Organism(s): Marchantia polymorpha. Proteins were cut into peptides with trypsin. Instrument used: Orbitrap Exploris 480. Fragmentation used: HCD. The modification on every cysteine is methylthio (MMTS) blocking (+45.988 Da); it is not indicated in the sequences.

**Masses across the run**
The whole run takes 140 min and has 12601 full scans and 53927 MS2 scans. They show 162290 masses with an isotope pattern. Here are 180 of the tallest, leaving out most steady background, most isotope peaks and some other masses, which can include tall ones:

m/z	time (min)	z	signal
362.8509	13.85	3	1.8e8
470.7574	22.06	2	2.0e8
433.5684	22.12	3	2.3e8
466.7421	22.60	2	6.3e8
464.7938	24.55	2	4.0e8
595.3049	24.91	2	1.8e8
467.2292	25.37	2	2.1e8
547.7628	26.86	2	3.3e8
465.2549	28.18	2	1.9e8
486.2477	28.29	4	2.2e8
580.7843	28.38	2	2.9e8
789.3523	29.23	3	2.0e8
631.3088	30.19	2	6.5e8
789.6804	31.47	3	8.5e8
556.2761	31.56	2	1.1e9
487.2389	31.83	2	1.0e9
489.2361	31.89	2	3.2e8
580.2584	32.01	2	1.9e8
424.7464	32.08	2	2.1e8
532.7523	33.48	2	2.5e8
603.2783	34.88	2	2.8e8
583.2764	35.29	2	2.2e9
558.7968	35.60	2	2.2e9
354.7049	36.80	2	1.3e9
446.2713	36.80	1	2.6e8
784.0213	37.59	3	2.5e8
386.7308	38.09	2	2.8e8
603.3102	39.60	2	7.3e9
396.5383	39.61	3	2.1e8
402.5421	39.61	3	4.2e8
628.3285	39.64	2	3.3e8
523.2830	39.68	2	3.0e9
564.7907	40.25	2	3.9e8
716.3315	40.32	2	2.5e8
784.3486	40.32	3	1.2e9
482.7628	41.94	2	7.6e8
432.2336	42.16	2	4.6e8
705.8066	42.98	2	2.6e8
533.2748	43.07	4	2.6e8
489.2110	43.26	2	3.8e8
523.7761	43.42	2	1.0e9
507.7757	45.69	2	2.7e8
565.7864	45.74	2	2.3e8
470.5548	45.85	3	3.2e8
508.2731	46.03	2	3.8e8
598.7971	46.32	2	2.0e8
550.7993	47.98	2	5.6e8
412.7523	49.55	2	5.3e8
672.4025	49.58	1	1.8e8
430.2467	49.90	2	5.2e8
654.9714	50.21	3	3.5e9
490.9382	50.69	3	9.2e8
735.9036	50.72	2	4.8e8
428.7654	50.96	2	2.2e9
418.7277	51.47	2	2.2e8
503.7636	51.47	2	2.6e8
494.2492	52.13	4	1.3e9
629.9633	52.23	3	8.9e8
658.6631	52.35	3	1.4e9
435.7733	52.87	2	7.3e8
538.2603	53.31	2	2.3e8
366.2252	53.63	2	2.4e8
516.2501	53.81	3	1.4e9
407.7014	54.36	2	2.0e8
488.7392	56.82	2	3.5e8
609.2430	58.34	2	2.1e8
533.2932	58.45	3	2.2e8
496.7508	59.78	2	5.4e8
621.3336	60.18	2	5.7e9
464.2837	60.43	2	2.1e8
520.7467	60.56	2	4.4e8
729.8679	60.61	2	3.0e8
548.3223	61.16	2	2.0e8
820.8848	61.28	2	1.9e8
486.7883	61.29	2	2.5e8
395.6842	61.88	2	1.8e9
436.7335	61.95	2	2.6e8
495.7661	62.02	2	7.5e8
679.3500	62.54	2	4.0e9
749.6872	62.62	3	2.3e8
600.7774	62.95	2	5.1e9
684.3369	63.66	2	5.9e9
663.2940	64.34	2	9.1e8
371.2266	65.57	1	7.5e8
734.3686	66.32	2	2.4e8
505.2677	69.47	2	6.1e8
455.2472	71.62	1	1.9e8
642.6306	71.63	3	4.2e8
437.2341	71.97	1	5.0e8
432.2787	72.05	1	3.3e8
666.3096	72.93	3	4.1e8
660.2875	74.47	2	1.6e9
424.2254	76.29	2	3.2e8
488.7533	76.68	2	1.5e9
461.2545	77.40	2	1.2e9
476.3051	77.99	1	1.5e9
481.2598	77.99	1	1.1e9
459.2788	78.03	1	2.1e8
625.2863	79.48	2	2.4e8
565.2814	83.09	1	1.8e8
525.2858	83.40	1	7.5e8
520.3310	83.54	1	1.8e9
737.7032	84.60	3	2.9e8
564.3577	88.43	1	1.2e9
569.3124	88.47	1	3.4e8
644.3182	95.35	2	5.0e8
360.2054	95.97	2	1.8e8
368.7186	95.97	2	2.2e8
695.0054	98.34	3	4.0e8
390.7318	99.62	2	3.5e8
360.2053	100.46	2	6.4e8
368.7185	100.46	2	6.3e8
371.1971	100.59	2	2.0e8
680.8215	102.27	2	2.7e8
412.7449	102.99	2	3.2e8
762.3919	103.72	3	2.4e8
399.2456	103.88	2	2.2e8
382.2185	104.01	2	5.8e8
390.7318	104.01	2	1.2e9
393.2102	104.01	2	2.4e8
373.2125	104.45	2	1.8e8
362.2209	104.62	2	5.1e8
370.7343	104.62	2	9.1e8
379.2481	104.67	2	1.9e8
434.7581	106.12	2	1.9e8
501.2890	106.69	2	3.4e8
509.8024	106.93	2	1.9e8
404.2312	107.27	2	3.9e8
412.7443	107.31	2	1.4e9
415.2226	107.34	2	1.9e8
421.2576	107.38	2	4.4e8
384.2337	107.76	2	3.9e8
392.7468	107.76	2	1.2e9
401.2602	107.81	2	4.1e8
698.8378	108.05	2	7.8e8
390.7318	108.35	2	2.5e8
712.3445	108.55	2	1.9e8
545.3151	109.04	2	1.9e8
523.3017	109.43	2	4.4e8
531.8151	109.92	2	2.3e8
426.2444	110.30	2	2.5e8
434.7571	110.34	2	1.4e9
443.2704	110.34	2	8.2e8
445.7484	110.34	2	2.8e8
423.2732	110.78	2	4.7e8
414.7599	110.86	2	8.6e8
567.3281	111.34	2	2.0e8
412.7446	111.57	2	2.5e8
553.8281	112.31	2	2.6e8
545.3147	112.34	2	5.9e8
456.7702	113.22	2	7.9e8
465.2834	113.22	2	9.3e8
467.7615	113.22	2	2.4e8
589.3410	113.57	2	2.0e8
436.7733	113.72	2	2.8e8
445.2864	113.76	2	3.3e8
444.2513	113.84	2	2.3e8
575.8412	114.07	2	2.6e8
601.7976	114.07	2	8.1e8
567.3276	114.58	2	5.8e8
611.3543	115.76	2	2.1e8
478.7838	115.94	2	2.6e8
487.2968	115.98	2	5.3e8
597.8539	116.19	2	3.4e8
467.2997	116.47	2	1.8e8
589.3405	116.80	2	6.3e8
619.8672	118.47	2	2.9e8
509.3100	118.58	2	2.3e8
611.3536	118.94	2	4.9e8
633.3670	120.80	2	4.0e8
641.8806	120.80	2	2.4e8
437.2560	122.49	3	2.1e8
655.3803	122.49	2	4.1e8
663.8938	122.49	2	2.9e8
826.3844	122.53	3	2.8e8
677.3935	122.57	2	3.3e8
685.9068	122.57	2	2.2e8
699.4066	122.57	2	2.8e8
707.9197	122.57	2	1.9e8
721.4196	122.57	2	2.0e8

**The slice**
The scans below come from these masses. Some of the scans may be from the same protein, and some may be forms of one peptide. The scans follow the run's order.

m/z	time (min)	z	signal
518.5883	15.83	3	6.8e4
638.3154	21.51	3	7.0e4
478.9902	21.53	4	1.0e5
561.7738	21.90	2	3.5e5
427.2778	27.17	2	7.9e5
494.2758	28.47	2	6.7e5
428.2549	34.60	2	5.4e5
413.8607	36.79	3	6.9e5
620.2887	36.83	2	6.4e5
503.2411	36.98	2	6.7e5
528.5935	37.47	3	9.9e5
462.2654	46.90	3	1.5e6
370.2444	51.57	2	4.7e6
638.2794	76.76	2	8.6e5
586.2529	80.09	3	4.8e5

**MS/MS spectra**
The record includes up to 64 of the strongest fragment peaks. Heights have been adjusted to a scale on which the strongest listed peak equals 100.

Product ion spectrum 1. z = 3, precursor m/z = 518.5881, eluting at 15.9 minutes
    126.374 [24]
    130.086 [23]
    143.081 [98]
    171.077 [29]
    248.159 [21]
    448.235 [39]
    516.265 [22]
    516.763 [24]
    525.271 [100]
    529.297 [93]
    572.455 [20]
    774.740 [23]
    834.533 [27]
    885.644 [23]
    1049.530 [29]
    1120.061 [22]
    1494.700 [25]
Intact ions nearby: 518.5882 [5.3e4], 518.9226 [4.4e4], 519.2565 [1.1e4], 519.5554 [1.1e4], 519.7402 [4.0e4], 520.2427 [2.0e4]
Best hit: AASSTSPGHQTPPSTK (fairly confident)
Source protein: Uncharacterized protein (AXG93_1335s1350, A0A176W7E2)
Peak labels:
    126.374 [24] <unassigned>
    130.086 [23] <y1-NH3>
    143.081 [98] <b2>
    171.077 [29] <unassigned>
    248.159 [21] <y2>
    448.235 [39] <y8^2+>
    516.265 [22] <y10-H2O^2+>
    516.763 [24] <y10-NH3^2+>
    525.271 [100] <y10^2+>
    529.297 [93] <y5>
    572.455 [20] <unassigned>
    774.740 [23] <unassigned>
    834.533 [27] <unassigned>
    885.644 [23] <unassigned>
    1049.530 [29] <y10>
    1120.061 [22] <unassigned>
    1494.700 [25] <unassigned>

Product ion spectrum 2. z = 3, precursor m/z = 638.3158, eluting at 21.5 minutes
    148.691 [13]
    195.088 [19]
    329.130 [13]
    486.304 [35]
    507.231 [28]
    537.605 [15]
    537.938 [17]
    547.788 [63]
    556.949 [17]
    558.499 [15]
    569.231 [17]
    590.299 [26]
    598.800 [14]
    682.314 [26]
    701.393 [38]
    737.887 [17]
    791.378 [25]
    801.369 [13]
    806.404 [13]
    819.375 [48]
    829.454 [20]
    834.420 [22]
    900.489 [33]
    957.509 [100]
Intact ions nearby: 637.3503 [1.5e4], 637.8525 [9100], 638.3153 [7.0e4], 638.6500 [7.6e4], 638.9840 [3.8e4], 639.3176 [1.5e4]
Best hit: SGTGHELHHGAQSQPTLR (confident)
Source protein: Uncharacterized protein (AXG93_2964s1050, A0A176VIQ1)
Peak labels:
    148.691 [13] <unassigned>
    195.088 [19] <int(GH)>
    329.130 [13] <unassigned>
    486.304 [35] <y4>
    507.231 [28] <b10^2+>
    537.605 [15] <unassigned>
    537.938 [17] <unassigned>
    547.788 [63] <y10^2+>
    556.949 [17] <unassigned>
    558.499 [15] <unassigned>
    569.231 [17] <b6>
    590.299 [26] <y16^3+>
    598.800 [14] <unassigned>
    682.314 [26] <b7>
    701.393 [38] <y6>
    737.887 [17] <unassigned>
    791.378 [25] <a8>
    801.369 [13] <b8-H2O>
    806.404 [13] <unassigned>
    819.375 [48] <b8>
    829.454 [20] <y7>
    834.420 [22] <y15^2+>
    900.489 [33] <y8>
    957.509 [100] <y9>

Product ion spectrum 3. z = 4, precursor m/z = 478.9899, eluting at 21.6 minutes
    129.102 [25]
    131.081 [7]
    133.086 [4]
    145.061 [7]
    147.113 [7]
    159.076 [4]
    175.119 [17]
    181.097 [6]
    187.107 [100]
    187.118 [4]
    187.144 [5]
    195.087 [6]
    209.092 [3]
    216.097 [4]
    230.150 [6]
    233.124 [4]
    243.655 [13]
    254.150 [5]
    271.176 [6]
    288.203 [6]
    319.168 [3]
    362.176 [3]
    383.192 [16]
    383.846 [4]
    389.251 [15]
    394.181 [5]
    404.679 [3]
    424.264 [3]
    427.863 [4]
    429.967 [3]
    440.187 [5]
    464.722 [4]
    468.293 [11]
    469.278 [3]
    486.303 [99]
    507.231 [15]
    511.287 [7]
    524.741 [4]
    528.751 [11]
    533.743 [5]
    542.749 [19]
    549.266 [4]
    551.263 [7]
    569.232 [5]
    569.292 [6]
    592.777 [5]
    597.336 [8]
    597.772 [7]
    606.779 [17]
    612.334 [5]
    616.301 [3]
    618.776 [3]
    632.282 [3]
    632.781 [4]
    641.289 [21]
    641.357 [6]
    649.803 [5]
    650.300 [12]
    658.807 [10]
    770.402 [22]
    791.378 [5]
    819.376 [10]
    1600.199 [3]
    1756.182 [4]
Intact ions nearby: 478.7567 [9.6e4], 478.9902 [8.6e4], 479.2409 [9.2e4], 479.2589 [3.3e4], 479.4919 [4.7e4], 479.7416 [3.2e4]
Same neutral mass as scan 2, in a different charge state and at about the same time. Recurring here: scan 2's b6, b8, b10^2+ and y4.
Best hit: SGTGHELHHGAQSQPTLR (confident)
Source protein: Uncharacterized protein (AXG93_2964s1050, A0A176VIQ1)
Peak labels:
    129.102 [25] <unassigned>
    131.081 [7] <int(GT-CO)>
    133.086 [4] <unassigned>
    145.061 [7] <b2>
    147.113 [7] <unassigned>
    159.076 [4] <int(GT)>
    175.119 [17] <y1>
    181.097 [6] <unassigned>
    187.107 [100] <unassigned>
    187.118 [4] <unassigned>
    187.144 [5] <unassigned>
    195.087 [6] <int(GH)>
    209.092 [3] <unassigned>
    216.097 [4] <int(QS)>
    230.150 [6] <unassigned>
    233.124 [4] <unassigned>
    243.655 [13] <y4^2+>
    254.150 [5] <unassigned>
    271.176 [6] <y2-NH3>
    288.203 [6] <y2>
    319.168 [3] <unassigned>
    362.176 [3] <unassigned>
    383.192 [16] <unassigned>
    383.846 [4] <unassigned>
    389.251 [15] <y3>
    394.181 [5] <int(HGAQ)>
    404.679 [3] <unassigned>
    424.264 [3] <unassigned>
    427.863 [4] <unassigned>
    429.967 [3] <unassigned>
    440.187 [5] <b5>
    464.722 [4] <unassigned>
    468.293 [11] <y4-H2O>
    469.278 [3] <y4-NH3>
    486.303 [99] <y4>
    507.231 [15] <b10^2+>
    511.287 [7] <unassigned>
    524.741 [4] <unassigned>
    528.751 [11] <unassigned>
    533.743 [5] <b11-H2O^2+>
    542.749 [19] <b11^2+>
    549.266 [4] <unassigned>
    551.263 [7] <unassigned>
    569.232 [5] <b6>
    569.292 [6] <unassigned>
    592.777 [5] <unassigned>
    597.336 [8] <y5-NH3>
    597.772 [7] <b12-H2O^2+>
    606.779 [17] <b12^2+>
    612.334 [5] <unassigned>
    616.301 [3] <unassigned>
    618.776 [3] <unassigned>
    632.282 [3] <unassigned>
    632.781 [4] <unassigned>
    641.289 [21] <b13-H2O^2+>
    641.357 [6] <unassigned>
    649.803 [5] <unassigned>
    650.300 [12] <b13^2+>
    658.807 [10] <unassigned>
    770.402 [22] <unassigned>
    791.378 [5] <a8>
    819.376 [10] <b8>
    1600.199 [3] <unassigned>
    1756.182 [4] <unassigned>

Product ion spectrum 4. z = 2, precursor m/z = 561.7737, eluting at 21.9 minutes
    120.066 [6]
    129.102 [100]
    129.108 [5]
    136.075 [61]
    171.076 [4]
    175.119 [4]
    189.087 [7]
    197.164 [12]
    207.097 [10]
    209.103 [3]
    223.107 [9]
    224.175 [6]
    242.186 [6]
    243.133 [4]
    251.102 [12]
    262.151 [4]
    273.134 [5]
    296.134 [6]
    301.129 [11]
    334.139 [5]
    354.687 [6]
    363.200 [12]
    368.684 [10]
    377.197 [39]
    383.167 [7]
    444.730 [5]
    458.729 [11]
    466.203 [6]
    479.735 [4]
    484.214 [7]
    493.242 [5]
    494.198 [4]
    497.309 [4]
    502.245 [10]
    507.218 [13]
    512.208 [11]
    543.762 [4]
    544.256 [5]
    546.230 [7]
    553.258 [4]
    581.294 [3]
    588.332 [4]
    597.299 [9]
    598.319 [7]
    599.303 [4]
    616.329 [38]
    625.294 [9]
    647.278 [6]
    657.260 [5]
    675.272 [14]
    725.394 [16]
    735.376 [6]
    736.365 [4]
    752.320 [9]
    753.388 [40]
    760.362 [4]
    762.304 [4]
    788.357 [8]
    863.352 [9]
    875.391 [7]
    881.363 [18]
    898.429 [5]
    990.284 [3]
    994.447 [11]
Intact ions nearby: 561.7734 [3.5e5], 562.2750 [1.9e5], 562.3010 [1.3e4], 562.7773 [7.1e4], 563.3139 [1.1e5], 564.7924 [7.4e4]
Best hit: KLESSAHYST (confident)
Source protein: AAA+ ATPase domain-containing protein (AXG93_2550s1050, A0A176VLC5)
Peak labels:
    120.066 [6] <y1>
    129.102 [100] <unassigned>
    129.108 [5] <unassigned>
    136.075 [61] <Imm-Y>
    171.076 [4] <unassigned>
    175.119 [4] <unassigned>
    189.087 [7] <y2-H2O>
    197.164 [12] <unassigned>
    207.097 [10] <y2>
    209.103 [3] <int(AH)>
    223.107 [9] <int(YS-CO)>
    224.175 [6] <b2-H2O>
    242.186 [6] <b2>
    243.133 [4] <int(LE)>
    251.102 [12] <int(YS)>
    262.151 [4] <unassigned>
    273.134 [5] <int(HY-CO)>
    296.134 [6] <int(SAH)>
    301.129 [11] <int(HY)>
    334.139 [5] <unassigned>
    354.687 [6] <unassigned>
    363.200 [12] <unassigned>
    368.684 [10] <b7-NH3^2+>
    377.197 [39] <b7^2+>
    383.167 [7] <int(SSAH)>
    444.730 [5] <unassigned>
    458.729 [11] <b8^2+>
    466.203 [6] <unassigned>
    479.735 [4] <unassigned>
    484.214 [7] <unassigned>
    493.242 [5] <b9-H2O^2+>
    494.198 [4] <unassigned>
    497.309 [4] <unassigned>
    502.245 [10] <b9^2+>
    507.218 [13] <y4>
    512.208 [11] <unassigned>
    543.762 [4] <unassigned>
    544.256 [5] <unassigned>
    546.230 [7] <unassigned>
    553.258 [4] <p-NH3^2+>
    581.294 [3] <unassigned>
    588.332 [4] <a6>
    597.299 [9] <unassigned>
    598.319 [7] <b6-H2O>
    599.303 [4] <b6-NH3>
    616.329 [38] <b6>
    625.294 [9] <unassigned>
    647.278 [6] <y6-H2O>
    657.260 [5] <unassigned>
    675.272 [14] <unassigned>
    725.394 [16] <a7>
    735.376 [6] <b7-H2O>
    736.365 [4] <b7-NH3>
    752.320 [9] <y7>
    753.388 [40] <b7>
    760.362 [4] <unassigned>
    762.304 [4] <unassigned>
    788.357 [8] <unassigned>
    863.352 [9] <y8-H2O>
    875.391 [7] <unassigned>
    881.363 [18] <y8>
    898.429 [5] <unassigned>
    990.284 [3] <unassigned>
    994.447 [11] <y9>

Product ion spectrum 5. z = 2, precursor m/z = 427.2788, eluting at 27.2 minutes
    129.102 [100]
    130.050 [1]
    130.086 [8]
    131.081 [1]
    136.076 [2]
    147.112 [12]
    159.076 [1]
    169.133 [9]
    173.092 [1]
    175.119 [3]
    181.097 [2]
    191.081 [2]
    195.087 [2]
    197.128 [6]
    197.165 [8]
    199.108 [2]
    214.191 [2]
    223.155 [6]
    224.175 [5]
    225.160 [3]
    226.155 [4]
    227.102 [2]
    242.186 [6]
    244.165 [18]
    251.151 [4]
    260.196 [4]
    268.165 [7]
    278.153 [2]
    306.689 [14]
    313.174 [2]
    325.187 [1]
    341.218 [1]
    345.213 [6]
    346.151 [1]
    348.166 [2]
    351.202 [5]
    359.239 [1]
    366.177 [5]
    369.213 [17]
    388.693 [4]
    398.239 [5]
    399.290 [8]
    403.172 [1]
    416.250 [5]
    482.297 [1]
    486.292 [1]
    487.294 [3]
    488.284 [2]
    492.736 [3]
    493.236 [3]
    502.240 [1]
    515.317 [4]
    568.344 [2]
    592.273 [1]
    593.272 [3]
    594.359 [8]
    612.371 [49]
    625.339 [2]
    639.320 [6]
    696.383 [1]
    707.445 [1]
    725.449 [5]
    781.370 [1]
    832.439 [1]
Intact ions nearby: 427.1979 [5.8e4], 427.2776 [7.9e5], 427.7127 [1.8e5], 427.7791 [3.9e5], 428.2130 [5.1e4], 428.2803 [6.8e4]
Best hit: KLPVATPK (confident)
Source protein: Uncharacterized protein (AXG93_2018s1470, A0A176WCS6)
Peak labels:
    129.102 [100] <y1-H2O>
    130.050 [1] <unassigned>
    130.086 [8] <y1-NH3>
    131.081 [1] <unassigned>
    136.076 [2] <unassigned>
    147.112 [12] <y1>
    159.076 [1] <unassigned>
    169.133 [9] <unassigned>
    173.092 [1] <unassigned>
    175.119 [3] <unassigned>
    181.097 [2] <unassigned>
    191.081 [2] <unassigned>
    195.087 [2] <unassigned>
    197.128 [6] <unassigned>
    197.165 [8] <unassigned>
    199.108 [2] <unassigned>
    214.191 [2] <a2>
    223.155 [6] <unassigned>
    224.175 [5] <b2-H2O>
    225.160 [3] <b2-NH3>
    226.155 [4] <y2-H2O>
    227.102 [2] <unassigned>
    242.186 [6] <b2>
    244.165 [18] <y2>
    251.151 [4] <unassigned>
    260.196 [4] <unassigned>
    268.165 [7] <int(PVA)>
    278.153 [2] <unassigned>
    306.689 [14] <y6^2+>
    313.174 [2] <unassigned>
    325.187 [1] <unassigned>
    341.218 [1] <unassigned>
    345.213 [6] <y3>
    346.151 [1] <unassigned>
    348.166 [2] <unassigned>
    351.202 [5] <unassigned>
    359.239 [1] <unassigned>
    366.177 [5] <unassigned>
    369.213 [17] <int(PVAT)>
    388.693 [4] <unassigned>
    398.239 [5] <y4-H2O>
    399.290 [8] <unassigned>
    403.172 [1] <unassigned>
    416.250 [5] <y4>
    482.297 [1] <unassigned>
    486.292 [1] <unassigned>
    487.294 [3] <unassigned>
    488.284 [2] <unassigned>
    492.736 [3] <unassigned>
    493.236 [3] <unassigned>
    502.240 [1] <unassigned>
    515.317 [4] <y5>
    568.344 [2] <unassigned>
    592.273 [1] <unassigned>
    593.272 [3] <unassigned>
    594.359 [8] <y6-H2O>
    612.371 [49] <y6>
    625.339 [2] <unassigned>
    639.320 [6] <unassigned>
    696.383 [1] <unassigned>
    707.445 [1] <b7>
    725.449 [5] <y7>
    781.370 [1] <unassigned>
    832.439 [1] <unassigned>

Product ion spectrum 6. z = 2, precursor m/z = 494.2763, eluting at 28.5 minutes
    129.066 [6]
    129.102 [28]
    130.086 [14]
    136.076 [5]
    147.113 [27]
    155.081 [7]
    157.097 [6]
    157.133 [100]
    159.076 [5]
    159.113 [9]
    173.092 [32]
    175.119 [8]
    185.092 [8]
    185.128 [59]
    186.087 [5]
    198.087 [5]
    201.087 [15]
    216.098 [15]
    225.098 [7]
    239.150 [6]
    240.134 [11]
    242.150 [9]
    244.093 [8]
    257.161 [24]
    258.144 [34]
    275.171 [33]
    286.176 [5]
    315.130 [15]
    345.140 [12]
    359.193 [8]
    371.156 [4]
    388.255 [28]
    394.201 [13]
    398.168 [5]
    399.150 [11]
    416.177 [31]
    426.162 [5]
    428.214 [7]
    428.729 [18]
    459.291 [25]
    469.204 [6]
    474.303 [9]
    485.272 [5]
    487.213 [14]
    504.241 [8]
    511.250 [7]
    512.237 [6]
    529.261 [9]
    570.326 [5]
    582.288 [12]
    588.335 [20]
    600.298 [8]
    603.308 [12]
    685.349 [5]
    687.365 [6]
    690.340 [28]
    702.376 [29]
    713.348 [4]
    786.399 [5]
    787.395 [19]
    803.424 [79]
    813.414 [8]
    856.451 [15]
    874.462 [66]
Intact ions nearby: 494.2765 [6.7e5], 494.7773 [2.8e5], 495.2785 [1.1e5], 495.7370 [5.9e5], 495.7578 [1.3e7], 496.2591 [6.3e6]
Best hit: IATNEAIQK (confident)
Source protein: Protein kinase domain-containing protein (Mp_5g22820, A0AAF6BL93)
Peak labels:
    129.066 [6] <unassigned>
    129.102 [28] <y1-H2O>
    130.086 [14] <y1-NH3>
    136.076 [5] <unassigned>
    147.113 [27] <y1>
    155.081 [7] <int(AT-H2O)>
    157.097 [6] <unassigned>
    157.133 [100] <a2>
    159.076 [5] <unassigned>
    159.113 [9] <unassigned>
    173.092 [32] <int(AT)>
    175.119 [8] <unassigned>
    185.092 [8] <unassigned>
    185.128 [59] <b2>
    186.087 [5] <unassigned>
    198.087 [5] <int(TN-H2O)>
    201.087 [15] <int(EA)>
    216.098 [15] <int(TN)>
    225.098 [7] <unassigned>
    239.150 [6] <unassigned>
    240.134 [11] <unassigned>
    242.150 [9] <int(IQ)>
    244.093 [8] <int(NE)>
    257.161 [24] <y2-H2O>
    258.144 [34] <y2-NH3>
    275.171 [33] <y2>
    286.176 [5] <b3>
    315.130 [15] <int(NEA)>
    345.140 [12] <int(TNE)>
    359.193 [8] <unassigned>
    371.156 [4] <unassigned>
    388.255 [28] <y3>
    394.201 [13] <unassigned>
    398.168 [5] <unassigned>
    399.150 [11] <unassigned>
    416.177 [31] <int(ATNE)>
    426.162 [5] <unassigned>
    428.214 [7] <int(NEAI)>
    428.729 [18] <y8-H2O^2+>
    459.291 [25] <y4>
    469.204 [6] <unassigned>
    474.303 [9] <unassigned>
    485.272 [5] <p-H2O^2+>
    487.213 [14] <unassigned>
    504.241 [8] <unassigned>
    511.250 [7] <b5-H2O>
    512.237 [6] <b5-NH3>
    529.261 [9] <b5>
    570.326 [5] <y5-H2O>
    582.288 [12] <b6-H2O>
    588.335 [20] <y5>
    600.298 [8] <b6>
    603.308 [12] <unassigned>
    685.349 [5] <y6-NH3>
    687.365 [6] <unassigned>
    690.340 [28] <unassigned>
    702.376 [29] <y6>
    713.348 [4] <unassigned>
    786.399 [5] <y7-NH3>
    787.395 [19] <unassigned>
    803.424 [79] <y7>
    813.414 [8] <unassigned>
    856.451 [15] <y8-H2O>
    874.462 [66] <y8>

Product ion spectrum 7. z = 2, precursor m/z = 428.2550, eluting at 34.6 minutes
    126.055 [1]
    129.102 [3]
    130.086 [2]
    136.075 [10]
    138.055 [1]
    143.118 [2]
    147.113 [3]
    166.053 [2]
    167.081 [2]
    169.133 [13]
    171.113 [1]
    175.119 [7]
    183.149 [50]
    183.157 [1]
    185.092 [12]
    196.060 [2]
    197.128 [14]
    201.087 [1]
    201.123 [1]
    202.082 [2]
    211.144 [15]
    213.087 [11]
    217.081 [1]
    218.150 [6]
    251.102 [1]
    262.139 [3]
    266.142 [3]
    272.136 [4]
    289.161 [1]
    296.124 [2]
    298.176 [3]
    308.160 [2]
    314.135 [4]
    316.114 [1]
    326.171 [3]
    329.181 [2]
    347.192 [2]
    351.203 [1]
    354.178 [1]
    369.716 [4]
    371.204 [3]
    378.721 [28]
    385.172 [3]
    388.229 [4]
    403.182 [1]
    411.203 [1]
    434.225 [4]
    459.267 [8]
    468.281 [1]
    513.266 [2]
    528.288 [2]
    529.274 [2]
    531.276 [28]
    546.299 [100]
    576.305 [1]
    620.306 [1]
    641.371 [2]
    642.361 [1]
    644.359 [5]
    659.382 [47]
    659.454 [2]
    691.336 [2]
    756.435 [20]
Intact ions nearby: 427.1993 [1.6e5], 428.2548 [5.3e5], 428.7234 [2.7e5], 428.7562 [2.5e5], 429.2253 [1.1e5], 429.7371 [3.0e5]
Best hit: VPISAVNR (confident)
Source protein: Uncharacterized protein (Mp_7g09100, A0AAF6BXN2)
Peak labels:
    126.055 [1] <unassigned>
    129.102 [3] <unassigned>
    130.086 [2] <unassigned>
    136.075 [10] <unassigned>
    138.055 [1] <unassigned>
    143.118 [2] <int(AV-CO)>
    147.113 [3] <unassigned>
    166.053 [2] <unassigned>
    167.081 [2] <unassigned>
    169.133 [13] <a2>
    171.113 [1] <int(AV)>
    175.119 [7] <y1>
    183.149 [50] <int(PI-CO)>
    183.157 [1] <unassigned>
    185.092 [12] <unassigned>
    196.060 [2] <unassigned>
    197.128 [14] <b2>
    201.087 [1] <unassigned>
    201.123 [1] <int(IS)>
    202.082 [2] <unassigned>
    211.144 [15] <int(PI)>
    213.087 [11] <unassigned>
    217.081 [1] <unassigned>
    218.150 [6] <unassigned>
    251.102 [1] <unassigned>
    262.139 [3] <unassigned>
    266.142 [3] <unassigned>
    272.136 [4] <y2-NH3>
    289.161 [1] <y2>
    296.124 [2] <unassigned>
    298.176 [3] <int(PIS)>
    308.160 [2] <unassigned>
    314.135 [4] <unassigned>
    316.114 [1] <unassigned>
    326.171 [3] <unassigned>
    329.181 [2] <unassigned>
    347.192 [2] <unassigned>
    351.203 [1] <unassigned>
    354.178 [1] <unassigned>
    369.716 [4] <y7-H2O^2+>
    371.204 [3] <y3-NH3>
    378.721 [28] <y7^2+>
    385.172 [3] <unassigned>
    388.229 [4] <y3>
    403.182 [1] <unassigned>
    411.203 [1] <unassigned>
    434.225 [4] <unassigned>
    459.267 [8] <y4>
    468.281 [1] <b5>
    513.266 [2] <unassigned>
    528.288 [2] <y5-H2O>
    529.274 [2] <y5-NH3>
    531.276 [28] <unassigned>
    546.299 [100] <y5>
    576.305 [1] <unassigned>
    620.306 [1] <unassigned>
    641.371 [2] <y6-H2O>
    642.361 [1] <y6-NH3>
    644.359 [5] <unassigned>
    659.382 [47] <y6>
    659.454 [2] <unassigned>
    691.336 [2] <unassigned>
    756.435 [20] <y7>

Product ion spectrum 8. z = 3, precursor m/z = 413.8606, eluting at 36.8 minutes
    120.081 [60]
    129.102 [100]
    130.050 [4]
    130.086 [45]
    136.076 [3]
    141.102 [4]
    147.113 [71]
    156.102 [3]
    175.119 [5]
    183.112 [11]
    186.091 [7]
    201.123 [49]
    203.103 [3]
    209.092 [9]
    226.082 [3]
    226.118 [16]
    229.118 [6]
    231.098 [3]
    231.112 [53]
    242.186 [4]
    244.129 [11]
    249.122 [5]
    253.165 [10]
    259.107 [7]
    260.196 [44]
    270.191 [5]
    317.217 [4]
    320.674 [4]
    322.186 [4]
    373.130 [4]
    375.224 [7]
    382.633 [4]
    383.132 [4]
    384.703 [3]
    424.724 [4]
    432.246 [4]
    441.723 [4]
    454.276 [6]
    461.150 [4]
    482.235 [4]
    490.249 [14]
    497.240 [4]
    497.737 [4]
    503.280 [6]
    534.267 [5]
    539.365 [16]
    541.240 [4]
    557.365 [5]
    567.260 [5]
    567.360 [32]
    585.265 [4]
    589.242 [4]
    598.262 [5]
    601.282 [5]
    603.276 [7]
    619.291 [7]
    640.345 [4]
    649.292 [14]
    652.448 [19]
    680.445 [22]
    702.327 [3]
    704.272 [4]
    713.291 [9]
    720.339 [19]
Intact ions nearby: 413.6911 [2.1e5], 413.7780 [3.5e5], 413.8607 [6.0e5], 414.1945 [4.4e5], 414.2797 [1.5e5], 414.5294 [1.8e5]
Best hit: EFDKTEDDLK (confident)
Source protein: AAA+ ATPase domain-containing protein (AXG93_2550s1050, A0A176VLC5)
Peak labels:
    120.081 [60] <Imm-F>
    129.102 [100] <y1-H2O>
    130.050 [4] <unassigned>
    130.086 [45] <y1-NH3>
    136.076 [3] <unassigned>
    141.102 [4] <unassigned>
    147.113 [71] <y1>
    156.102 [3] <unassigned>
    175.119 [5] <unassigned>
    183.112 [11] <unassigned>
    186.091 [7] <unassigned>
    201.123 [49] <unassigned>
    203.103 [3] <unassigned>
    209.092 [9] <unassigned>
    226.082 [3] <unassigned>
    226.118 [16] <unassigned>
    229.118 [6] <unassigned>
    231.098 [3] <unassigned>
    231.112 [53] <unassigned>
    242.186 [4] <y2-H2O>
    244.129 [11] <unassigned>
    249.122 [5] <a2>
    253.165 [10] <unassigned>
    259.107 [7] <b2-H2O>
    260.196 [44] <y2>
    270.191 [5] <unassigned>
    317.217 [4] <unassigned>
    320.674 [4] <unassigned>
    322.186 [4] <unassigned>
    373.130 [4] <unassigned>
    375.224 [7] <y3>
    382.633 [4] <unassigned>
    383.132 [4] <unassigned>
    384.703 [3] <unassigned>
    424.724 [4] <y7^2+>
    432.246 [4] <unassigned>
    441.723 [4] <unassigned>
    454.276 [6] <unassigned>
    461.150 [4] <int(TEDD)>
    482.235 [4] <y8^2+>
    490.249 [14] <y4>
    497.240 [4] <unassigned>
    497.737 [4] <unassigned>
    503.280 [6] <unassigned>
    534.267 [5] <unassigned>
    539.365 [16] <unassigned>
    541.240 [4] <unassigned>
    557.365 [5] <unassigned>
    567.260 [5] <unassigned>
    567.360 [32] <unassigned>
    585.265 [4] <unassigned>
    589.242 [4] <unassigned>
    598.262 [5] <unassigned>
    601.282 [5] <y5-H2O>
    603.276 [7] <b5-H2O>
    619.291 [7] <y5>
    640.345 [4] <unassigned>
    649.292 [14] <unassigned>
    652.448 [19] <unassigned>
    680.445 [22] <unassigned>
    702.327 [3] <y6-H2O>
    704.272 [4] <unassigned>
    713.291 [9] <unassigned>
    720.339 [19] <y6>

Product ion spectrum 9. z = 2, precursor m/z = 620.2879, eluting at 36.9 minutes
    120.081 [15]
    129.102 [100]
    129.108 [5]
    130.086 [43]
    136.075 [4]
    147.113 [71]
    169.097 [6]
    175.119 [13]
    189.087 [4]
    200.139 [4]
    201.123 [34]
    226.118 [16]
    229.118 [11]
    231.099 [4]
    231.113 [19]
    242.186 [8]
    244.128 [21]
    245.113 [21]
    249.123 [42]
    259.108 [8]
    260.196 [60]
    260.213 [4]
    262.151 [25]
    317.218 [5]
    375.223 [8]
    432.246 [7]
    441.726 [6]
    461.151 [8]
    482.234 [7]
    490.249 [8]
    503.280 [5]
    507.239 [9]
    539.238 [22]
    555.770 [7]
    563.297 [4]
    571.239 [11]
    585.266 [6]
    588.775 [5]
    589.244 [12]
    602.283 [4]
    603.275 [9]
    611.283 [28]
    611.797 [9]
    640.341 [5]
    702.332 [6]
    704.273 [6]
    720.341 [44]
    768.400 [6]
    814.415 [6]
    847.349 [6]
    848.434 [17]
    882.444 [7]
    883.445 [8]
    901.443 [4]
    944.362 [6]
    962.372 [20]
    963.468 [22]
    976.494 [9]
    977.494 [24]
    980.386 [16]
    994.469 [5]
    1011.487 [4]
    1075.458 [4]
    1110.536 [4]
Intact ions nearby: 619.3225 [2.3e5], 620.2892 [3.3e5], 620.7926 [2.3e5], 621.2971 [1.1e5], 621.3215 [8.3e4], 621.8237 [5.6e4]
Same neutral mass as scan 8, at another charge and at about the same time. The peaks in common include that scan's y1, y2, y3, y4, y6 and y8^2+.
Best hit: EFDKTEDDLK (confident)
Source protein: AAA+ ATPase domain-containing protein (AXG93_2550s1050, A0A176VLC5)
Peak labels:
    120.081 [15] <Imm-F>
    129.102 [100] <y1-H2O>
    129.108 [5] <unassigned>
    130.086 [43] <y1-NH3>
    136.075 [4] <unassigned>
    147.113 [71] <y1>
    169.097 [6] <unassigned>
    175.119 [13] <unassigned>
    189.087 [4] <unassigned>
    200.139 [4] <unassigned>
    201.123 [34] <int(DL-CO)>
    226.118 [16] <unassigned>
    229.118 [11] <int(DL)>
    231.099 [4] <int(TE)>
    231.113 [19] <unassigned>
    242.186 [8] <y2-H2O>
    244.128 [21] <int(DK)>
    245.113 [21] <unassigned>
    249.123 [42] <a2>
    259.108 [8] <b2-H2O>
    260.196 [60] <y2>
    260.213 [4] <unassigned>
    262.151 [25] <unassigned>
    317.218 [5] <unassigned>
    375.223 [8] <y3>
    432.246 [7] <unassigned>
    441.726 [6] <unassigned>
    461.151 [8] <int(TEDD)>
    482.234 [7] <y8^2+>
    490.249 [8] <y4>
    503.280 [5] <unassigned>
    507.239 [9] <unassigned>
    539.238 [22] <unassigned>
    555.770 [7] <y9^2+>
    563.297 [4] <unassigned>
    571.239 [11] <unassigned>
    585.266 [6] <unassigned>
    588.775 [5] <unassigned>
    589.244 [12] <unassigned>
    602.283 [4] <unassigned>
    603.275 [9] <b5-H2O>
    611.283 [28] <p-H2O^2+>
    611.797 [9] <unassigned>
    640.341 [5] <unassigned>
    702.332 [6] <y6-H2O>
    704.273 [6] <unassigned>
    720.341 [44] <y6>
    768.400 [6] <unassigned>
    814.415 [6] <unassigned>
    847.349 [6] <b7-H2O>
    848.434 [17] <y7>
    882.444 [7] <unassigned>
    883.445 [8] <unassigned>
    901.443 [4] <unassigned>
    944.362 [6] <unassigned>
    962.372 [20] <b8-H2O>
    963.468 [22] <y8>
    976.494 [9] <unassigned>
    977.494 [24] <unassigned>
    980.386 [16] <b8>
    994.469 [5] <unassigned>
    1011.487 [4] <unassigned>
    1075.458 [4] <b9-H2O>
    1110.536 [4] <y9>

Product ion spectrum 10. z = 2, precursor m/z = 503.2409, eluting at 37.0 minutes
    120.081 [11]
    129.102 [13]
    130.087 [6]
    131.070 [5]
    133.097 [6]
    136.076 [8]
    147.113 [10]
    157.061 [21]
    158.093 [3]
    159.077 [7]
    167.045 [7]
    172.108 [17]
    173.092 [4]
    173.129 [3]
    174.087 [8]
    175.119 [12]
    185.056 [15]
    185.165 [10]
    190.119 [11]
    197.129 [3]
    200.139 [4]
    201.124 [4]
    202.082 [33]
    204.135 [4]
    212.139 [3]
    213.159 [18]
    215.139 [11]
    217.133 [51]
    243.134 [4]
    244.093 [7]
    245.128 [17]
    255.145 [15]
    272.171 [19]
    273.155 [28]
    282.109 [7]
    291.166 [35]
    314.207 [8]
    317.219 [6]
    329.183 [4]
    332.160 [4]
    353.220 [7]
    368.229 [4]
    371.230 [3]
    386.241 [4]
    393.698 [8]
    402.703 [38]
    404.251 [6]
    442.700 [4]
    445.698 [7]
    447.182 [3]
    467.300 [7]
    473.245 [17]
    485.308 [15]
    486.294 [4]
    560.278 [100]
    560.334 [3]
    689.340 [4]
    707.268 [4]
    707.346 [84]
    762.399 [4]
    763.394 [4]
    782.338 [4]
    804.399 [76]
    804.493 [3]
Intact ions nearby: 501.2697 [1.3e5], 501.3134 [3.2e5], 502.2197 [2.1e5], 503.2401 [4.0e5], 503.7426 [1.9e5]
Best hit: SNPFSSNPR (confident)
Source protein: Uncharacterized protein (AXG93_2964s1050, A0A176VIQ1)
Peak labels:
    120.081 [11] <Imm-F>
    129.102 [13] <unassigned>
    130.087 [6] <unassigned>
    131.070 [5] <unassigned>
    133.097 [6] <unassigned>
    136.076 [8] <unassigned>
    147.113 [10] <unassigned>
    157.061 [21] <unassigned>
    158.093 [3] <y1-NH3>
    159.077 [7] <unassigned>
    167.045 [7] <unassigned>
    172.108 [17] <unassigned>
    173.092 [4] <unassigned>
    173.129 [3] <unassigned>
    174.087 [8] <a2>
    175.119 [12] <y1>
    185.056 [15] <b2-NH3>
    185.165 [10] <unassigned>
    190.119 [11] <unassigned>
    197.129 [3] <unassigned>
    200.139 [4] <unassigned>
    201.124 [4] <unassigned>
    202.082 [33] <b2>
    204.135 [4] <unassigned>
    212.139 [3] <unassigned>
    213.159 [18] <unassigned>
    215.139 [11] <unassigned>
    217.133 [51] <int(PF-CO)>
    243.134 [4] <unassigned>
    244.093 [7] <unassigned>
    245.128 [17] <int(PF)>
    255.145 [15] <y2-NH3>
    272.171 [19] <y2>
    273.155 [28] <unassigned>
    282.109 [7] <b3-NH3>
    291.166 [35] <unassigned>
    314.207 [8] <unassigned>
    317.219 [6] <unassigned>
    329.183 [4] <unassigned>
    332.160 [4] <int(PFS)>
    353.220 [7] <unassigned>
    368.229 [4] <unassigned>
    371.230 [3] <unassigned>
    386.241 [4] <unassigned>
    393.698 [8] <y7-H2O^2+>
    402.703 [38] <y7^2+>
    404.251 [6] <unassigned>
    442.700 [4] <unassigned>
    445.698 [7] <unassigned>
    447.182 [3] <unassigned>
    467.300 [7] <unassigned>
    473.245 [17] <y4>
    485.308 [15] <unassigned>
    486.294 [4] <unassigned>
    560.278 [100] <y5>
    560.334 [3] <unassigned>
    689.340 [4] <y6-H2O>
    707.268 [4] <unassigned>
    707.346 [84] <y6>
    762.399 [4] <unassigned>
    763.394 [4] <unassigned>
    782.338 [4] <unassigned>
    804.399 [76] <y7>
    804.493 [3] <unassigned>

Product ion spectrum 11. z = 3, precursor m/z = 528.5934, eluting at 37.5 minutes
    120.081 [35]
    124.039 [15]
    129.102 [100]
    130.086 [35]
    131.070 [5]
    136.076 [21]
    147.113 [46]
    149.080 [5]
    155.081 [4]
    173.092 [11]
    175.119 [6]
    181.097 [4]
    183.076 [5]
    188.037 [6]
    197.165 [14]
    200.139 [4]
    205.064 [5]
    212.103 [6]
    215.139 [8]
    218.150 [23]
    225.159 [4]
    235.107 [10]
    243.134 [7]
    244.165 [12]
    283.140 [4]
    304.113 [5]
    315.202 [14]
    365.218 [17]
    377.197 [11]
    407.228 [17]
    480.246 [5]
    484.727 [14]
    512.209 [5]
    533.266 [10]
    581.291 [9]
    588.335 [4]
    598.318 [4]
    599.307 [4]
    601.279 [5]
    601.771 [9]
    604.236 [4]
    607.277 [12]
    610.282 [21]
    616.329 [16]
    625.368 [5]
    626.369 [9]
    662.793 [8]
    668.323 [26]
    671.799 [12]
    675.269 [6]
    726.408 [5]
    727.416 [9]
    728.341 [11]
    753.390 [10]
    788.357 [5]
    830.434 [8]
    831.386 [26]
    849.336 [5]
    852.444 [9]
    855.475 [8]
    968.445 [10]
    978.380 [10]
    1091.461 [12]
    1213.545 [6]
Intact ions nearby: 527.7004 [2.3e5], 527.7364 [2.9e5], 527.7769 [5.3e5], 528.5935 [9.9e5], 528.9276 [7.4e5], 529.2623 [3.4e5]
Relative to scan 4, this peptide measures about 461.23 Da heavier. Shared peaks include scan 4's b6, b7 and b7^2+. Shifted by that mass: scan 4's y1 to 581.29 (y5 here), y2 to 668.32 (y6 here), y4 to 968.45 (y8 here), y7 to 1213.55 (y11 here).
Best hit: KLESSAHYSTDFAK (confident)
Source protein: AAA+ ATPase domain-containing protein (AXG93_2550s1050, A0A176VLC5)
Peak labels:
    120.081 [35] <Imm-F>
    124.039 [15] <unassigned>
    129.102 [100] <y1-H2O>
    130.086 [35] <y1-NH3>
    131.070 [5] <unassigned>
    136.076 [21] <Imm-Y>
    147.113 [46] <y1>
    149.080 [5] <unassigned>
    155.081 [4] <unassigned>
    173.092 [11] <unassigned>
    175.119 [6] <unassigned>
    181.097 [4] <unassigned>
    183.076 [5] <unassigned>
    188.037 [6] <unassigned>
    197.165 [14] <unassigned>
    200.139 [4] <y2-H2O>
    205.064 [5] <unassigned>
    212.103 [6] <unassigned>
    215.139 [8] <int(LE-CO)>
    218.150 [23] <y2>
    225.159 [4] <b2-NH3>
    235.107 [10] <unassigned>
    243.134 [7] <int(LE)>
    244.165 [12] <unassigned>
    283.140 [4] <unassigned>
    304.113 [5] <int(ESS)>
    315.202 [14] <unassigned>
    365.218 [17] <y3>
    377.197 [11] <b7^2+>
    407.228 [17] <unassigned>
    480.246 [5] <y4>
    484.727 [14] <y8^2+>
    512.209 [5] <unassigned>
    533.266 [10] <unassigned>
    581.291 [9] <y5>
    588.335 [4] <a6>
    598.318 [4] <b6-H2O>
    599.307 [4] <b6-NH3>
    601.279 [5] <b11-H2O^2+>
    601.771 [9] <b11-NH3^2+>
    604.236 [4] <unassigned>
    607.277 [12] <y11^2+>
    610.282 [21] <b11^2+>
    616.329 [16] <b6>
    625.368 [5] <unassigned>
    626.369 [9] <unassigned>
    662.793 [8] <y12-H2O^2+>
    668.323 [26] <y6>
    671.799 [12] <y12^2+>
    675.269 [6] <unassigned>
    726.408 [5] <unassigned>
    727.416 [9] <unassigned>
    728.341 [11] <y13^2+>
    753.390 [10] <b7>
    788.357 [5] <unassigned>
    830.434 [8] <unassigned>
    831.386 [26] <y7>
    849.336 [5] <unassigned>
    852.444 [9] <unassigned>
    855.475 [8] <unassigned>
    968.445 [10] <y8>
    978.380 [10] <unassigned>
    1091.461 [12] <unassigned>
    1213.545 [6] <y11>

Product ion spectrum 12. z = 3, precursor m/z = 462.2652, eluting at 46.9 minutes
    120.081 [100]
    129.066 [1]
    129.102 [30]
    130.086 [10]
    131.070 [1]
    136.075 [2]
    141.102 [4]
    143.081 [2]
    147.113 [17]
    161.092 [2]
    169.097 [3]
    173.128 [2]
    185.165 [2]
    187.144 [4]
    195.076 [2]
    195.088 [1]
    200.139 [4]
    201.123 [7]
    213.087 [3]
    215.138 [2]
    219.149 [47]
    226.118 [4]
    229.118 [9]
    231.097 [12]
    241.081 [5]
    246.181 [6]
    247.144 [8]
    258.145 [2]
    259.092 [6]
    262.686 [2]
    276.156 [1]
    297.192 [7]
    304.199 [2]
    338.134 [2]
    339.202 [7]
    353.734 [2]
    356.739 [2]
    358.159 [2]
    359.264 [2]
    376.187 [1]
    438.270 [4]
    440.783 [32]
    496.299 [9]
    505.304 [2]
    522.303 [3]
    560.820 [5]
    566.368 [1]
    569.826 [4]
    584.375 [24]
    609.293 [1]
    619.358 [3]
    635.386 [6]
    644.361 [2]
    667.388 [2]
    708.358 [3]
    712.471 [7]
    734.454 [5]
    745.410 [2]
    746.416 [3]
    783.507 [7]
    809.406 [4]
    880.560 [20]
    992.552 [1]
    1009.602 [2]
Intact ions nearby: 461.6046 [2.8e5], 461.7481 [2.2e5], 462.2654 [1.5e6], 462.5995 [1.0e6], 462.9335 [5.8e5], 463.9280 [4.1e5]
Best hit: FVEEPAKPQIVK (confident)
Source protein: Uncharacterized protein (AXG93_2018s1470, A0A176WCS6)
Peak labels:
    120.081 [100] <Imm-F>
    129.066 [1] <unassigned>
    129.102 [30] <y1-H2O>
    130.086 [10] <y1-NH3>
    131.070 [1] <unassigned>
    136.075 [2] <unassigned>
    141.102 [4] <int(PA-CO)>
    143.081 [2] <unassigned>
    147.113 [17] <y1>
    161.092 [2] <unassigned>
    169.097 [3] <int(PA)>
    173.128 [2] <unassigned>
    185.165 [2] <unassigned>
    187.144 [4] <unassigned>
    195.076 [2] <unassigned>
    195.088 [1] <unassigned>
    200.139 [4] <int(AK)>
    201.123 [7] <int(VE-CO)>
    213.087 [3] <unassigned>
    215.138 [2] <unassigned>
    219.149 [47] <a2>
    226.118 [4] <int(PQ)>
    229.118 [9] <int(VE)>
    231.097 [12] <int(EE-CO)>
    241.081 [5] <int(EE-H2O)>
    246.181 [6] <y2>
    247.144 [8] <b2>
    258.145 [2] <unassigned>
    259.092 [6] <int(EE)>
    262.686 [2] <unassigned>
    276.156 [1] <unassigned>
    297.192 [7] <int(PAK)>
    304.199 [2] <unassigned>
    338.134 [2] <unassigned>
    339.202 [7] <int(PQI)>
    353.734 [2] <unassigned>
    356.739 [2] <y6^2+>
    358.159 [2] <int(VEE)>
    359.264 [2] <y3>
    376.187 [1] <b3>
    438.270 [4] <int(PQIV)>
    440.783 [32] <y8^2+>
    496.299 [9] <y9-H2O^2+>
    505.304 [2] <y9^2+>
    522.303 [3] <int(PAKPQ)>
    560.820 [5] <y10-H2O^2+>
    566.368 [1] <unassigned>
    569.826 [4] <y10^2+>
    584.375 [24] <y5>
    609.293 [1] <unassigned>
    619.358 [3] <y11^2+>
    635.386 [6] <int(PAKPQI)>
    644.361 [2] <unassigned>
    667.388 [2] <unassigned>
    708.358 [3] <unassigned>
    712.471 [7] <y6>
    734.454 [5] <unassigned>
    745.410 [2] <unassigned>
    746.416 [3] <unassigned>
    783.507 [7] <y7>
    809.406 [4] <unassigned>
    880.560 [20] <y8>
    992.552 [1] <unassigned>
    1009.602 [2] <y9>

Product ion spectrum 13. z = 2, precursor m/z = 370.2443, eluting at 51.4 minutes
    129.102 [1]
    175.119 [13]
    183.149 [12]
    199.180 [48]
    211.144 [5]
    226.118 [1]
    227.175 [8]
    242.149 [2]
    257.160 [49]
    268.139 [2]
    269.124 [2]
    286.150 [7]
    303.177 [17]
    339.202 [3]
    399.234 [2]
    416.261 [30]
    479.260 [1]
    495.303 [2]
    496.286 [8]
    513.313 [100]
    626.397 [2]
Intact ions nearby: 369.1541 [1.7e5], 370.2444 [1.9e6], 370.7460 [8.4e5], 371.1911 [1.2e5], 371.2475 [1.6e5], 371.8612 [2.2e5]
Best hit: LLPVAAR (doubtful); LLVPAAR (doubtful)
Peak labels (top candidate):
    129.102 [1] <unassigned>
    175.119 [13] <y1>
    183.149 [12] <int(LP-CO)>
    199.180 [48] <a2>
    211.144 [5] <int(LP)>
    226.118 [1] <unassigned>
    227.175 [8] <b2>
    242.149 [2] <int(VAA)>
    257.160 [49] <y5^2+>
    268.139 [2] <unassigned>
    269.124 [2] <unassigned>
    286.150 [7] <unassigned>
    303.177 [17] <unassigned>
    339.202 [3] <int(PVAA)>
    399.234 [2] <y4-NH3>
    416.261 [30] <y4>
    479.260 [1] <unassigned>
    495.303 [2] <unassigned>
    496.286 [8] <y5-NH3>
    513.313 [100] <y5>
    626.397 [2] <y6>

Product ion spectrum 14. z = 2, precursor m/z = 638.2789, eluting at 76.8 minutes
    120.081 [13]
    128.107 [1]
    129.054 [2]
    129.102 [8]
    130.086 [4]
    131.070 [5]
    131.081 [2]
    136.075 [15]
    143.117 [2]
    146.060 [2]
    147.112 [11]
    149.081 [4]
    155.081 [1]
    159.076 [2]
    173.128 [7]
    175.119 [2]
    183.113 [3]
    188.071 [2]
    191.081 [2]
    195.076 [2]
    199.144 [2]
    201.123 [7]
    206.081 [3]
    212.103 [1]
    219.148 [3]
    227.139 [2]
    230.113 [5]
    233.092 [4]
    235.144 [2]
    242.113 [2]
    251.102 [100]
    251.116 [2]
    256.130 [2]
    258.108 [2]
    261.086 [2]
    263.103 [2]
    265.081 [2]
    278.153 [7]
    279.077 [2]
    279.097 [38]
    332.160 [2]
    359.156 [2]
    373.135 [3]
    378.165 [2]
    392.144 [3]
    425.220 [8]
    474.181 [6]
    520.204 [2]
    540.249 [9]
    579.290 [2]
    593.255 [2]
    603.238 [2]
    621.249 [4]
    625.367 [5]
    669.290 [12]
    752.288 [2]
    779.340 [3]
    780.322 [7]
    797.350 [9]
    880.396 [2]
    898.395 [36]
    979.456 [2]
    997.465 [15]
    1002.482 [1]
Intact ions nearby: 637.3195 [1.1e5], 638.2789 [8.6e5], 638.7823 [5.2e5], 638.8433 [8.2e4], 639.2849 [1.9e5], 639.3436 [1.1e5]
Best hit: DYVTQEDFMK (confident)
Source protein: AAA+ ATPase domain-containing protein (AXG93_2550s1050, A0A176VLC5)
Peak labels:
    120.081 [13] <Imm-F>
    128.107 [1] <unassigned>
    129.054 [2] <unassigned>
    129.102 [8] <y1-H2O>
    130.086 [4] <y1-NH3>
    131.070 [5] <unassigned>
    131.081 [2] <unassigned>
    136.075 [15] <Imm-Y>
    143.117 [2] <unassigned>
    146.060 [2] <unassigned>
    147.112 [11] <y1>
    149.081 [4] <unassigned>
    155.081 [1] <unassigned>
    159.076 [2] <unassigned>
    173.128 [7] <int(VT-CO)>
    175.119 [2] <unassigned>
    183.113 [3] <int(VT-H2O)>
    188.071 [2] <unassigned>
    191.081 [2] <unassigned>
    195.076 [2] <unassigned>
    199.144 [2] <unassigned>
    201.123 [7] <int(VT)>
    206.081 [3] <unassigned>
    212.103 [1] <int(TQ-H2O)>
    219.148 [3] <unassigned>
    227.139 [2] <unassigned>
    230.113 [5] <int(TQ)>
    233.092 [4] <unassigned>
    235.144 [2] <unassigned>
    242.113 [2] <unassigned>
    251.102 [100] <a2>
    251.116 [2] <unassigned>
    256.130 [2] <unassigned>
    258.108 [2] <int(QE)>
    261.086 [2] <b2-H2O>
    263.103 [2] <int(DF)>
    265.081 [2] <unassigned>
    278.153 [7] <y2>
    279.077 [2] <unassigned>
    279.097 [38] <b2>
    332.160 [2] <unassigned>
    359.156 [2] <int(TQE)>
    373.135 [3] <int(QED)>
    378.165 [2] <b3>
    392.144 [3] <int(EDF)>
    425.220 [8] <y3>
    474.181 [6] <int(TQED)>
    520.204 [2] <int(QEDF)>
    540.249 [9] <y4>
    579.290 [2] <unassigned>
    593.255 [2] <unassigned>
    603.238 [2] <unassigned>
    621.249 [4] <unassigned>
    625.367 [5] <unassigned>
    669.290 [12] <y5>
    752.288 [2] <unassigned>
    779.340 [3] <y6-H2O>
    780.322 [7] <y6-NH3>
    797.350 [9] <y6>
    880.396 [2] <unassigned>
    898.395 [36] <y7>
    979.456 [2] <y8-H2O>
    997.465 [15] <y8>
    1002.482 [1] <unassigned>

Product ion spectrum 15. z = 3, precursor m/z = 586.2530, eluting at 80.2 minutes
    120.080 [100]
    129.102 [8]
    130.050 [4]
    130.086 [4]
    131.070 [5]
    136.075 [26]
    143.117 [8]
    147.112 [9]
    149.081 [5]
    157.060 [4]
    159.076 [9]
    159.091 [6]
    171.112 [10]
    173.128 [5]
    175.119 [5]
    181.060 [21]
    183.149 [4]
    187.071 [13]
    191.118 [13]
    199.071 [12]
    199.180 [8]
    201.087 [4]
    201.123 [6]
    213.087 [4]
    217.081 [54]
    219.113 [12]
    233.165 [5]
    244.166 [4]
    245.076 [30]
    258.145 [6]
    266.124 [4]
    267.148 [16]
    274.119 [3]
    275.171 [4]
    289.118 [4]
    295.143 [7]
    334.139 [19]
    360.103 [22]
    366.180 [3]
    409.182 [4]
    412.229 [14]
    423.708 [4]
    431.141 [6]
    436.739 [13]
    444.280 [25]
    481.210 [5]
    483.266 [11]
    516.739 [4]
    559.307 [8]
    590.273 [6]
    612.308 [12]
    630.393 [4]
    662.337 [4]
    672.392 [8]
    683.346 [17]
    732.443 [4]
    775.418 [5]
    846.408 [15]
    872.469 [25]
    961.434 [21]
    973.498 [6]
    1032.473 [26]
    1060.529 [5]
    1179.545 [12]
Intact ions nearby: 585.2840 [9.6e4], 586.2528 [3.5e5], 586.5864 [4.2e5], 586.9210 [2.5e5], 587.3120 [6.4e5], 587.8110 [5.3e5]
Best hit: DEDAFFADYAEAHQK (confident)
Source protein: L-ascorbate peroxidase (AXG93_17s1060, A0A176VJR4)
Peak labels:
    120.080 [100] <Imm-F>
    129.102 [8] <y1-H2O>
    130.050 [4] <unassigned>
    130.086 [4] <y1-NH3>
    131.070 [5] <unassigned>
    136.075 [26] <Imm-Y>
    143.117 [8] <unassigned>
    147.112 [9] <y1>
    149.081 [5] <unassigned>
    157.060 [4] <unassigned>
    159.076 [9] <int(DA-CO)>
    159.091 [6] <unassigned>
    171.112 [10] <unassigned>
    173.128 [5] <unassigned>
    175.119 [5] <unassigned>
    181.060 [21] <unassigned>
    183.149 [4] <unassigned>
    187.071 [13] <int(DA)>
    191.118 [13] <int(AF-CO)>
    199.071 [12] <unassigned>
    199.180 [8] <unassigned>
    201.087 [4] <int(AE)>
    201.123 [6] <unassigned>
    213.087 [4] <unassigned>
    217.081 [54] <a2>
    219.113 [12] <int(AF)>
    233.165 [5] <unassigned>
    244.166 [4] <unassigned>
    245.076 [30] <b2>
    258.145 [6] <y2-NH3>
    266.124 [4] <int(HQ)>
    267.148 [16] <int(FF-CO)>
    274.119 [3] <unassigned>
    275.171 [4] <y2>
    289.118 [4] <unassigned>
    295.143 [7] <int(FF)>
    334.139 [19] <int(DAF)>
    360.103 [22] <b3>
    366.180 [3] <int(AFF)>
    409.182 [4] <int(AEAH)>
    412.229 [14] <y3>
    423.708 [4] <y7^2+>
    431.141 [6] <b4>
    436.739 [13] <unassigned>
    444.280 [25] <unassigned>
    481.210 [5] <int(DAFF)>
    483.266 [11] <y4>
    516.739 [4] <y9^2+>
    559.307 [8] <unassigned>
    590.273 [6] <y10^2+>
    612.308 [12] <y5>
    630.393 [4] <unassigned>
    662.337 [4] <unassigned>
    672.392 [8] <unassigned>
    683.346 [17] <y6>
    732.443 [4] <unassigned>
    775.418 [5] <unassigned>
    846.408 [15] <y7>
    872.469 [25] <unassigned>
    961.434 [21] <y8>
    973.498 [6] <unassigned>
    1032.473 [26] <y9>
    1060.529 [5] <unassigned>
    1179.545 [12] <y10>

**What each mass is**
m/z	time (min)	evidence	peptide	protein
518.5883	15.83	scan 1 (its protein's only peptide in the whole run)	AASSTSPGHQTPPSTK	Uncharacterized protein (A0A176W7E2) (rests on one peptide)
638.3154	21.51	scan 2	SGTGHELHHGAQSQPTLR	Uncharacterized protein (A0A176VIQ1)
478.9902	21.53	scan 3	SGTGHELHHGAQSQPTLR	Uncharacterized protein (A0A176VIQ1)
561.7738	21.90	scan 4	KLESSAHYST	AAA+ ATPase domain-containing protein (A0A176VLC5)
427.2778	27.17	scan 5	KLPVATPK	Uncharacterized protein (A0A176WCS6)
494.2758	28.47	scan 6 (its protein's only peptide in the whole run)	IATNEAIQK	Protein kinase domain-containing protein (A0AAF6BL93) (rests on one peptide)
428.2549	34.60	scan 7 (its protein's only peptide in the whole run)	VPISAVNR	Uncharacterized protein (A0AAF6BXN2) (rests on one peptide)
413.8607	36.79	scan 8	EFDKTEDDLK	AAA+ ATPase domain-containing protein (A0A176VLC5)
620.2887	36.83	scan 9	EFDKTEDDLK	AAA+ ATPase domain-containing protein (A0A176VLC5)
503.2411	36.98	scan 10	SNPFSSNPR	Uncharacterized protein (A0A176VIQ1)
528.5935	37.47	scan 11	KLESSAHYSTDFAK	AAA+ ATPase domain-containing protein (A0A176VLC5)
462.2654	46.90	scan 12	FVEEPAKPQIVK	Uncharacterized protein (A0A176WCS6)
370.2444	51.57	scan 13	LLPVAAR (only a guess)	-
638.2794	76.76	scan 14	DYVTQEDFMK	AAA+ ATPase domain-containing protein (A0A176VLC5)
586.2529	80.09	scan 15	DEDAFFADYAEAHQK	L-ascorbate peroxidase (A0A176VJR4)

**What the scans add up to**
- Scans 2, 3 and 10: 2 peptides of Uncharacterized protein (AXG93_2964s1050, A0A176VIQ1). These scans cover residues 121-147 of its 838 residues.
- Scans 4, 8, 9, 11 and 14: 4 peptides of AAA+ ATPase domain-containing protein (AXG93_2550s1050, A0A176VLC5). These scans cover residues 93-102, 414-423 and 433-446 of its 447 residues.
- Scans 5 and 12: 2 peptides of Uncharacterized protein (AXG93_2018s1470, A0A176WCS6). These scans cover residues 444-451 and 526-537 of its 558 residues.